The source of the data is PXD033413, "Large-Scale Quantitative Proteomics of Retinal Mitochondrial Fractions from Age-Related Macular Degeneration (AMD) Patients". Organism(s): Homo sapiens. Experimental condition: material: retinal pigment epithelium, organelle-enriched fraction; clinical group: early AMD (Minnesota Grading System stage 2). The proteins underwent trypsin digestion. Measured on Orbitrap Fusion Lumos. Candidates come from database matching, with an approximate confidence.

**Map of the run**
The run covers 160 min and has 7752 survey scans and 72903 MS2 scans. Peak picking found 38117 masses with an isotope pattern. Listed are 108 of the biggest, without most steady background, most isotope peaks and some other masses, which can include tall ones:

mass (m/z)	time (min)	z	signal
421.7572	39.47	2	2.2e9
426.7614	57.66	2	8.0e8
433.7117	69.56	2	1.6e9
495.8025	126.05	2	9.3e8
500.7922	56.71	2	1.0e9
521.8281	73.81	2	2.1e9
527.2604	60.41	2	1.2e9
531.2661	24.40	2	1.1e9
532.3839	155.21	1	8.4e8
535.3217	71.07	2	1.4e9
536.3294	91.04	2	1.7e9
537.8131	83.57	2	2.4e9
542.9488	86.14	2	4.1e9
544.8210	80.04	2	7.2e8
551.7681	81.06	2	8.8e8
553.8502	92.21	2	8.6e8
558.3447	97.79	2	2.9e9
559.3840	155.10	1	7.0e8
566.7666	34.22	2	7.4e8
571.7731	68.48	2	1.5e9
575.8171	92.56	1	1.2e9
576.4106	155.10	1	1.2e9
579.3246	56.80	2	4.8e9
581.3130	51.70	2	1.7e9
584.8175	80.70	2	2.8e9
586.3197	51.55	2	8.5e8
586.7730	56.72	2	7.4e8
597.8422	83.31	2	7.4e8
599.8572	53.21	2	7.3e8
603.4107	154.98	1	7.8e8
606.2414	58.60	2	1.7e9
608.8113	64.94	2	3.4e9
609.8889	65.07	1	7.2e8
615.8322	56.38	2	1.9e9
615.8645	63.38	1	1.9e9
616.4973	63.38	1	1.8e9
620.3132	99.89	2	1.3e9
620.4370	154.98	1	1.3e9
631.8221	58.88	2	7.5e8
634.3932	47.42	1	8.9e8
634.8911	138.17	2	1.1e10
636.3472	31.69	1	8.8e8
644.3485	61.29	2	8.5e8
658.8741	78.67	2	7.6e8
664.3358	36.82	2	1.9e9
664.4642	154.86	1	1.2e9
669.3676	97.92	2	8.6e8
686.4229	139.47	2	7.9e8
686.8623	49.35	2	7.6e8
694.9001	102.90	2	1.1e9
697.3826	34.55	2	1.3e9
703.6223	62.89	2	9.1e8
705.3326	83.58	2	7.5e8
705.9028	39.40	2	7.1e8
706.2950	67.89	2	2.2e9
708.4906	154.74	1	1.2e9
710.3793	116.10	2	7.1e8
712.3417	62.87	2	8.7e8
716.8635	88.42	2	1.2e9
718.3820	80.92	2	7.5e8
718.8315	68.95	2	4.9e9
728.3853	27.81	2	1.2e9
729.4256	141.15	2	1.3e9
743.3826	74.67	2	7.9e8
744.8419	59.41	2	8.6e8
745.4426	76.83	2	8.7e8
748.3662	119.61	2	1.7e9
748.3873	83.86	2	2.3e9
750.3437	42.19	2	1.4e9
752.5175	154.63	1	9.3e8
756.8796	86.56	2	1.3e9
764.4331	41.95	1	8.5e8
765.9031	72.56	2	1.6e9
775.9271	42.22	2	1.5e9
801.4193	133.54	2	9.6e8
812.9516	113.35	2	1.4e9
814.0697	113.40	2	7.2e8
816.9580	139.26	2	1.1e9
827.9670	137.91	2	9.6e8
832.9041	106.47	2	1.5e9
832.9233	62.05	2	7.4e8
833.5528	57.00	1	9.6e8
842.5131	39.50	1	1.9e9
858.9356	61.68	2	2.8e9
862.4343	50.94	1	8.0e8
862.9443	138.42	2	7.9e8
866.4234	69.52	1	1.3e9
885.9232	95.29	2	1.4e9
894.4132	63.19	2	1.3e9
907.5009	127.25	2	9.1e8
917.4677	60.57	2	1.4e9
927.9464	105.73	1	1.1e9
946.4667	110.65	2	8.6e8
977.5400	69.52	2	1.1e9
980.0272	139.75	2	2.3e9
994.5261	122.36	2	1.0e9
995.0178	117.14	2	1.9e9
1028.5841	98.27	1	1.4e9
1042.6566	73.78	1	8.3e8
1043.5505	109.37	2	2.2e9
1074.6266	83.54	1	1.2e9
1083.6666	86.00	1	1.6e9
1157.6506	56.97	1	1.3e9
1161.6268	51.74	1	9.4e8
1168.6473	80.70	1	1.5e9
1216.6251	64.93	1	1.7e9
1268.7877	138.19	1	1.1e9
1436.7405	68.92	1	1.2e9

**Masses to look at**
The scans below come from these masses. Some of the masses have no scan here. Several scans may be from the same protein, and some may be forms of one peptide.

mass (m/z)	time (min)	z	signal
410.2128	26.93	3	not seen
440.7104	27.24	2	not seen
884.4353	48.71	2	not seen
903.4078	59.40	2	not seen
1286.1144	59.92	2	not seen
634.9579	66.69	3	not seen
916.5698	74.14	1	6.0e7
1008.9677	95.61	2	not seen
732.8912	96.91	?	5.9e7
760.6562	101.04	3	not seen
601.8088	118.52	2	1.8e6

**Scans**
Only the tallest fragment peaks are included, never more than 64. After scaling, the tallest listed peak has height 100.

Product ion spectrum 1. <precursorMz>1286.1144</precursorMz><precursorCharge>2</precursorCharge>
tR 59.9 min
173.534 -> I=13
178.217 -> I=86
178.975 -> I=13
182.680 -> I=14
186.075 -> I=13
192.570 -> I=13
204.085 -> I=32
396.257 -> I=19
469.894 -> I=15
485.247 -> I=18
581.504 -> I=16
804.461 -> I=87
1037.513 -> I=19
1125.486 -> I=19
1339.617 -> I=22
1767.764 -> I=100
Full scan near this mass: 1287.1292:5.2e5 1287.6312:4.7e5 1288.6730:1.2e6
Sequence: AGEARPGPTAESASGPSEDPSVNFLK (confidence 0.60)
From: Sequestosome-1 (SQSTM1, Q13501), if the peptide is right
Peaks accounted for: b5 = 485.247 | y7 = 804.461 | b11 = 1037.513 | b15 = 1339.617 | b19 = 1767.764

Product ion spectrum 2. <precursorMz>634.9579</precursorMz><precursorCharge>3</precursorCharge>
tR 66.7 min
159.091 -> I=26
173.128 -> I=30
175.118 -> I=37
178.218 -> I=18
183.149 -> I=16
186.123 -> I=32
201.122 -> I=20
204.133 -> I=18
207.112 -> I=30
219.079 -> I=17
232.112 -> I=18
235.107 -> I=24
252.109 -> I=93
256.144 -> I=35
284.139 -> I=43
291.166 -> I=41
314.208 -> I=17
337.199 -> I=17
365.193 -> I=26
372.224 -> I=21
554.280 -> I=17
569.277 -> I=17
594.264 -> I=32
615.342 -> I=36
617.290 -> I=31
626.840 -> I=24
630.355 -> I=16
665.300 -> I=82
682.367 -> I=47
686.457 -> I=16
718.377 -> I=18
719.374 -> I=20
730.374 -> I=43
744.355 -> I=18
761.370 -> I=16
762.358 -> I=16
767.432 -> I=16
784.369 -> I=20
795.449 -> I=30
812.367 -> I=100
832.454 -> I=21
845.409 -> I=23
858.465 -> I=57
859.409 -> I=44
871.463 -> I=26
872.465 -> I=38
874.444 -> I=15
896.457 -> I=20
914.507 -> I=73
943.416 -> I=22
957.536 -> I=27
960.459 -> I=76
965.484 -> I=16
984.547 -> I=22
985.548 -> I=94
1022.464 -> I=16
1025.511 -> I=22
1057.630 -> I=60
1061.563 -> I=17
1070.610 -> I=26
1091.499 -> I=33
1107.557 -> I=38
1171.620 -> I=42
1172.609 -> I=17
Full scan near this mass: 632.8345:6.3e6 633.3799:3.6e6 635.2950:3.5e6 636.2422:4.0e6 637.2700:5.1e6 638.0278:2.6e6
Sequence: GGHINDAFMTEDERLTP (confidence 0.99)
From: Collectrin (CLTRN, Q9HBJ8)
Peaks accounted for: b3 = 252.109 | a4 = 337.199 | b4 = 365.193 | b6 = 594.264 | y5 = 615.342 | b7 = 665.300 | y6 = 730.374 | a8 = 784.369 | b8 = 812.367 | y7 = 859.409 | b9 = 943.416 | y8 = 960.459 | y9 = 1091.499

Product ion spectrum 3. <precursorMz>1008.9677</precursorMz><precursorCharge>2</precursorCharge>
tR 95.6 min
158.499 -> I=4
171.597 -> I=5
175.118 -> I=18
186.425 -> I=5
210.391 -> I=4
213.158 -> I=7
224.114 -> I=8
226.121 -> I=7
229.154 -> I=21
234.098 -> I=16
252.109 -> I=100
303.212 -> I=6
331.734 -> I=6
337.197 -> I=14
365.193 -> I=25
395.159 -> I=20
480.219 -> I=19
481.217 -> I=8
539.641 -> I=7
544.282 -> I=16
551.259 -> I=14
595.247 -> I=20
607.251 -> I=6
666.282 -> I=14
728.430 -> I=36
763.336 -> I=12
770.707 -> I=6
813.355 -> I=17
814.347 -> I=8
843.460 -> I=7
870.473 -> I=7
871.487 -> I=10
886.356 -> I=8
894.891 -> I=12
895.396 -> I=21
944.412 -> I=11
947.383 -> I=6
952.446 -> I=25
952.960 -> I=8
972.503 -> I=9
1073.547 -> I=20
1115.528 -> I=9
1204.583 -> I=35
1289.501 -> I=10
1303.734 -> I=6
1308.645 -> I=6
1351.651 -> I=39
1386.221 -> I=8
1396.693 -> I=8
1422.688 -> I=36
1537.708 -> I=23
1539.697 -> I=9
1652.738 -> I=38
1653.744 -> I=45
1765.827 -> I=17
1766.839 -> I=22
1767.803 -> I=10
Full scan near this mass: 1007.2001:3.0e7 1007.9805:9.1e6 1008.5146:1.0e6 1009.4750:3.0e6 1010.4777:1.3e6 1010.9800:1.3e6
Sequence: GGHIN(+0.98)DAFMTEDERLTPL (confidence 0.99)
From: Collectrin (CLTRN, Q9HBJ8)
Peaks accounted for: a3 = 224.114 | y2 = 229.154 | b3-H2O = 234.098 | b3 = 252.109 | a4 = 337.197 | b4 = 365.193 | b5 = 480.219 | b6 = 595.247 | b7 = 666.282 | y6 = 728.430 | b8 = 813.355 | y7 = 843.460 | b16²⁺ = 894.891 | b16²⁺ iso1 = 895.396 | y8 = 972.503 | y9 = 1073.547 | y10 = 1204.583 | b12 = 1289.501 | y11 = 1351.651 | y12 = 1422.688 | y13 = 1537.708 | y14 = 1652.738 | y14 iso1 = 1653.744 | y15 = 1765.827 | y15 iso1 = 1766.839

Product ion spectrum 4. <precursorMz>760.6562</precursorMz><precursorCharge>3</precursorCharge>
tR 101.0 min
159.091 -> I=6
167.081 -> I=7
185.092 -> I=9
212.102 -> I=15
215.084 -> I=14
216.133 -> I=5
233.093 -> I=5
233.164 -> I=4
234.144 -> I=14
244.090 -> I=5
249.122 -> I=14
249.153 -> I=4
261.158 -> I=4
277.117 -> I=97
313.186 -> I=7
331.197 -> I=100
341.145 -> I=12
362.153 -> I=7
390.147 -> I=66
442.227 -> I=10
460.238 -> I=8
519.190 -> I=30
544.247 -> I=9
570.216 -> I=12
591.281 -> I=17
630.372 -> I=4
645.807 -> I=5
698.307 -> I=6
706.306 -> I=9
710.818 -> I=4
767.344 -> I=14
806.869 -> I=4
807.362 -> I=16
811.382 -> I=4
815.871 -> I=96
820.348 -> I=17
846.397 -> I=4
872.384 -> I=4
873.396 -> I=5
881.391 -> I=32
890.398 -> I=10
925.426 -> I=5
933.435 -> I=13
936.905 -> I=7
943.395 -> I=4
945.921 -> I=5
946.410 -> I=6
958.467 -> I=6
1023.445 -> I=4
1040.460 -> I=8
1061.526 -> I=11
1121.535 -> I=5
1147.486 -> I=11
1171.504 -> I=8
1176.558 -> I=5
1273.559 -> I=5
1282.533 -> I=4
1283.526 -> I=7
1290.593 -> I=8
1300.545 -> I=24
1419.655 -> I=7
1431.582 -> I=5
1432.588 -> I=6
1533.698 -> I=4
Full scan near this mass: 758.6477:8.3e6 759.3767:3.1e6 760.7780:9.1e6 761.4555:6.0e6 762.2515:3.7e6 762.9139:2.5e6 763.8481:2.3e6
Sequence: C(+39.99)VFEMPNENDKLNDMEPSK (confidence 0.70)
From: Vesicle-associated membrane protein-associated protein A (VAPA, Q9P0L0), if the peptide is right
Peaks accounted for: internal-PS-H2O = 167.081 | internal-PS = 185.092 | internal-PN = 212.102 | a2 = 215.084 | y2-H2O = 216.133 | y2 = 234.144 | internal-FE-CO = 249.122 | internal-FE = 277.117 | y3-H2O = 313.186 | y3 = 331.197 | internal-PNE = 341.145 | a3 = 362.153 | b3 = 390.147 | y4-H2O = 442.227 | y4 = 460.238 | b4 = 519.190 | internal-PNEND = 570.216 | y5 = 591.281 | y11²⁺ = 645.807 | internal-PNENDK = 698.307 | y6 = 706.306 | y13²⁺ = 767.344 | y14-H2O²⁺ = 806.869 | y14-NH3²⁺ = 807.362 | y14²⁺ = 815.871 | y7 = 820.348 | y15-H2O²⁺ = 872.384 | y15²⁺ = 881.391 | y8 = 933.435 | y16-H2O²⁺ = 936.905 | y16²⁺ = 945.921 | y9 = 1061.526 | y10 = 1176.558 | y11-NH3 = 1273.559 | y11 = 1290.593 | y12 = 1419.655 | y13 = 1533.698

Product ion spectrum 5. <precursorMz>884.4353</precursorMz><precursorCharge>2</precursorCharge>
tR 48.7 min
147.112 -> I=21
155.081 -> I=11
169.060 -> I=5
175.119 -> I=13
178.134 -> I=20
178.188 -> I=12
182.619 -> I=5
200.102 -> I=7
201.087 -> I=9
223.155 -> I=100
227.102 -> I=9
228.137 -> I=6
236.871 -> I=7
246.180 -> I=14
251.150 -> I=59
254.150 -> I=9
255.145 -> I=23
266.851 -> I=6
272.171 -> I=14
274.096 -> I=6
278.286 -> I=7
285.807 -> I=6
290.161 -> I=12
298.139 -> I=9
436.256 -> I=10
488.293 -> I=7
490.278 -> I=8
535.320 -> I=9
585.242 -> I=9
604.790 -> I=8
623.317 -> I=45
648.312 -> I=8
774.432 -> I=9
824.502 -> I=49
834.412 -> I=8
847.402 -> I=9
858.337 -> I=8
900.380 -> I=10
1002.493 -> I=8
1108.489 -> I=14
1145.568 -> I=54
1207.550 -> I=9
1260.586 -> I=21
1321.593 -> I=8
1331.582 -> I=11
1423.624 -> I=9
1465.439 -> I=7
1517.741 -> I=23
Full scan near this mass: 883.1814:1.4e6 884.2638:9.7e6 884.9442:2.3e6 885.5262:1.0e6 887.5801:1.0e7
Sequence: HIGSIDPNC(+57.02)NVSEVVK (confidence 0.99)
From: [Pyruvate dehydrogenase (acetyl-transferring)] kinase isozyme 2, mitochondrial (PDK2, Q15119)
Peaks accounted for: y1 = 147.112 | a2 = 223.155 | y2 = 246.180 | b2 = 251.150 | b3-H2O = 290.161 | b5-H2O = 490.278 | internal-PNC(+57.02)NV = 585.242 | b6 = 623.317 | y7 = 774.432 | b8 = 834.412 | b10 = 1108.489 | y10 = 1145.568 | b11 = 1207.550 | y11 = 1260.586 | b13 = 1423.624 | y14 = 1517.741

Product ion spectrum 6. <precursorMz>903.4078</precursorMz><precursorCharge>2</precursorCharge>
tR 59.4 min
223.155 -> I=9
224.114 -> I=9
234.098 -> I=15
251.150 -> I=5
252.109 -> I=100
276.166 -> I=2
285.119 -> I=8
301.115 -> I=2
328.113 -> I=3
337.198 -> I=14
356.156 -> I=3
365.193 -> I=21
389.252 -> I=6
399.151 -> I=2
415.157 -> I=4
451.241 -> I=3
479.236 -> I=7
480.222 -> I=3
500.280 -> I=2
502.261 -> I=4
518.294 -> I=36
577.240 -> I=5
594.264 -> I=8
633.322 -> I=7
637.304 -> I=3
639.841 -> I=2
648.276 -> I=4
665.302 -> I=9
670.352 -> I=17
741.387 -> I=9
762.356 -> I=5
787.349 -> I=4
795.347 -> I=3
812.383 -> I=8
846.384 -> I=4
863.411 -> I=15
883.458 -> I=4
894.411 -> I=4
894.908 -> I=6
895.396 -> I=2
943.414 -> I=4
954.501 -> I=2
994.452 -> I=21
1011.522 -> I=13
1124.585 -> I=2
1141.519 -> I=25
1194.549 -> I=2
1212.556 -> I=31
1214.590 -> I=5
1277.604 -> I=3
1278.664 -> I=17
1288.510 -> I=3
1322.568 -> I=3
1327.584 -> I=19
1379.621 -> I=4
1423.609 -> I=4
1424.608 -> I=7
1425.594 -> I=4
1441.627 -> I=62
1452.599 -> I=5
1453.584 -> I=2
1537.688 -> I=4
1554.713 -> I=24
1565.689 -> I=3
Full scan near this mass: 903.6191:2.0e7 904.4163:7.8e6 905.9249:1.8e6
Compared with scan 2, this peptide measures about 97.05 Da lighter. The peaks in common include scan 2's b3, b4, b6, b7 and b9. Shifted by that mass: scan 2's y5 to 518.294 (y4 here), y6 to 633.322 (y5 here), y7 to 762.356 (y6 here), y8 to 863.411 (y7 here), y9 to 994.452 (y8 here).
Sequence: GGHINDAFMTEDERLT (confidence 0.99)
From: Collectrin (CLTRN, Q9HBJ8)
Peaks accounted for: internal-HI-CO = 223.155 | a3 = 224.114 | b3-H2O = 234.098 | internal-HI = 251.150 | b3 = 252.109 | internal-NDA = 301.115 | a4 = 337.198 | b4 = 365.193 | y3 = 389.252 | a5 = 451.241 | b5 = 479.236 | internal-HIND = 480.222 | y4-H2O = 500.280 | y4 = 518.294 | b6-NH3 = 577.240 | b6 = 594.264 | y5 = 633.322 | a7 = 637.304 | b7-NH3 = 648.276 | b7 = 665.302 | y6 = 762.356 | b8-NH3 = 795.347 | y14²⁺ = 846.384 | y7 = 863.411 | precursor-H2O²⁺ = 894.411 | precursor-H2O²⁺ iso1 = 894.908 | b9 = 943.414 | y8 = 994.452 | y9 = 1141.519 | y10-H2O = 1194.549 | y10 = 1212.556 | y11 = 1327.584 | y12-H2O = 1423.609 | y12-NH3 = 1424.608 | y12 = 1441.627 | y13-NH3 = 1537.688 | y13 = 1554.713

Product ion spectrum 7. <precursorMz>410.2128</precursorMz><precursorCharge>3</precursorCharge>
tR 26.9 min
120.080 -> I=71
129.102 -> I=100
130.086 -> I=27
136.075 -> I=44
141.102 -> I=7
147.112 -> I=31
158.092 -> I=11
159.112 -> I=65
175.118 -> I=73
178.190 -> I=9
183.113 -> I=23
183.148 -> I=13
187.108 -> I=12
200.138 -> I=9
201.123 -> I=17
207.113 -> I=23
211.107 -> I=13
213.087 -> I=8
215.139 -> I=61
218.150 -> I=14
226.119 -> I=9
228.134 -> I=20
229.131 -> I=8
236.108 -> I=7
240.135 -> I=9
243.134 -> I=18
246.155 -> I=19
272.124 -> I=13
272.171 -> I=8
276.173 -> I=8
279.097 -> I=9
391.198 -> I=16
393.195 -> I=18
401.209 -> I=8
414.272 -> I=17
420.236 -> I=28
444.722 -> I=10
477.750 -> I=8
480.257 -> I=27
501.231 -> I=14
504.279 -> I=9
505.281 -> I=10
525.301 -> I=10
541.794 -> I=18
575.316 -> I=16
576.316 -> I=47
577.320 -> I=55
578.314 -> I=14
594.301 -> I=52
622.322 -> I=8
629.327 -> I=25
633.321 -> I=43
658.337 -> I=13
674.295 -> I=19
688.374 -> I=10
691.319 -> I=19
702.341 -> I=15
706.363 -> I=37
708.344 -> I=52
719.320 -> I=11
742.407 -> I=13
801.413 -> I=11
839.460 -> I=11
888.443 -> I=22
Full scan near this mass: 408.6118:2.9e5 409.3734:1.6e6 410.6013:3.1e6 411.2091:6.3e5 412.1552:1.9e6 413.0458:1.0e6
Sequence: unassigned

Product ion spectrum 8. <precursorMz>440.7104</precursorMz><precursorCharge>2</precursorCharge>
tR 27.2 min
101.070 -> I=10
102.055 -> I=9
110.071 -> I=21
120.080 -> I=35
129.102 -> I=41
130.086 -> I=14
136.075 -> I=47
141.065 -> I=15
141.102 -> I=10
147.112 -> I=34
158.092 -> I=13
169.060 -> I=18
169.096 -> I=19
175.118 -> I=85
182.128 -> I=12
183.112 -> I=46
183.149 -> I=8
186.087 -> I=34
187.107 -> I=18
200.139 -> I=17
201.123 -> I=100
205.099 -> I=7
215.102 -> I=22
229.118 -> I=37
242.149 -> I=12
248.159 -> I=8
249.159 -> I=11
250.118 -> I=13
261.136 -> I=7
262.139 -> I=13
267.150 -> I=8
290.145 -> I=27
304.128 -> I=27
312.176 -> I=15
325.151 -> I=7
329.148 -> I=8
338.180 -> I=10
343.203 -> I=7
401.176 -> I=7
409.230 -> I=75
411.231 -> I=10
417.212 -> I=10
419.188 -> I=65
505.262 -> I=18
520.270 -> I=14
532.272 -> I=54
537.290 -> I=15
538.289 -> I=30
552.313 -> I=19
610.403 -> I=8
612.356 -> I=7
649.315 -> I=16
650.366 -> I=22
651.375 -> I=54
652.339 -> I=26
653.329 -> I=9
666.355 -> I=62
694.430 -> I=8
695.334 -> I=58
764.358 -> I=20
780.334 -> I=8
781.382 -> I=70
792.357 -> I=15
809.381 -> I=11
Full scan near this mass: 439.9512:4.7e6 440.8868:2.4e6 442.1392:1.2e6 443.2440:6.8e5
Sequence: ANYLEDR (confidence 0.99)
From: Syntaxin-binding protein 3 (STXBP3, O00186)
Peaks accounted for: immonium E = 102.055 | immonium Y = 136.075 | a2 = 158.092 | b2-NH3 = 169.060 | y1 = 175.118 | b2 = 186.087 | y2 = 290.145 | y3-H2O = 401.176 | y3 = 419.188 | y4 = 532.272 | y5 = 695.334 | y6-NH3 = 792.357 | y6 = 809.381

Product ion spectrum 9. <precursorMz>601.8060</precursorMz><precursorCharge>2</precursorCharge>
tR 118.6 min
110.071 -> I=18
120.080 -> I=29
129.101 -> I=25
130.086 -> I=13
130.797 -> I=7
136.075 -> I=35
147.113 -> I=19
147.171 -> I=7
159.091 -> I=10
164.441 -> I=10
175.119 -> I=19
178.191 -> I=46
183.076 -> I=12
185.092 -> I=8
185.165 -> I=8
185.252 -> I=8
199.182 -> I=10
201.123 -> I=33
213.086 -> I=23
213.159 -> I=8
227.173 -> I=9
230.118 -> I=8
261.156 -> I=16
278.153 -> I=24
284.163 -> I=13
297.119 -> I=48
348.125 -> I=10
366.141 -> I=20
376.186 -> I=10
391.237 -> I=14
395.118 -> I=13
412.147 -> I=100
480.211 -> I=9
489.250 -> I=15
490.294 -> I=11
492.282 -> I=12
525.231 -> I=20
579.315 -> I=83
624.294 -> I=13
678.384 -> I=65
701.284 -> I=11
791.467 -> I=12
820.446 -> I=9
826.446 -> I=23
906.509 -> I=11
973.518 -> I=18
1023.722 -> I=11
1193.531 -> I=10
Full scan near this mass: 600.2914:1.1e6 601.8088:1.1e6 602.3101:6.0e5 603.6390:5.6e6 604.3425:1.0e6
Sequence: (-17.03)-QANDLVSTLMK (confidence 0.99)
From: Unconventional myosin-Ie (MYO1E, Q12965)
Peaks accounted for: y1-H2O = 129.101 | y1-NH3 = 130.086 | y1 = 147.113 | b2 = 183.076 | internal-LV-CO = 185.165 | internal-LV = 213.159 | y2 = 278.153 | b3 = 297.119 | y3 = 391.237 | b4-NH3 = 395.118 | b4 = 412.147 | y4 = 492.282 | b5 = 525.231 | y5 = 579.315 | b6 = 624.294 | y6 = 678.384 | y7 = 791.467

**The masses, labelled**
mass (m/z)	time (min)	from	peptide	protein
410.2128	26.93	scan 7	no label	-
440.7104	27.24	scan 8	ANYLEDR	STXBP3
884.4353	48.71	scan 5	HIGSIDPNC(+57.02)NVSEVVK	PDK2
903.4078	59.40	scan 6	GGHINDAFMTEDERLT	CLTRN
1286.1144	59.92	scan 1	AGEARPGPTAESASGPSEDPSVNFLK (uncertain)	SQSTM1, if the peptide is right
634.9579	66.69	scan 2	GGHINDAFMTEDERLTP	CLTRN
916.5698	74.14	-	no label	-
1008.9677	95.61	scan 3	GGHIN(+0.98)DAFMTEDERLTPL	CLTRN
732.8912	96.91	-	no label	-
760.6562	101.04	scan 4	C(+39.99)VFEMPNENDKLNDMEPSK (uncertain)	VAPA, if the peptide is right
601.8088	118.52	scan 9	(-17.03)-QANDLVSTLMK	MYO1E

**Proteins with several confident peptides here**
- Scans 2, 3 and 6: 3 peptides of Collectrin (CLTRN, Q9HBJ8). These scans cover residues 205-222 of its 222 residues.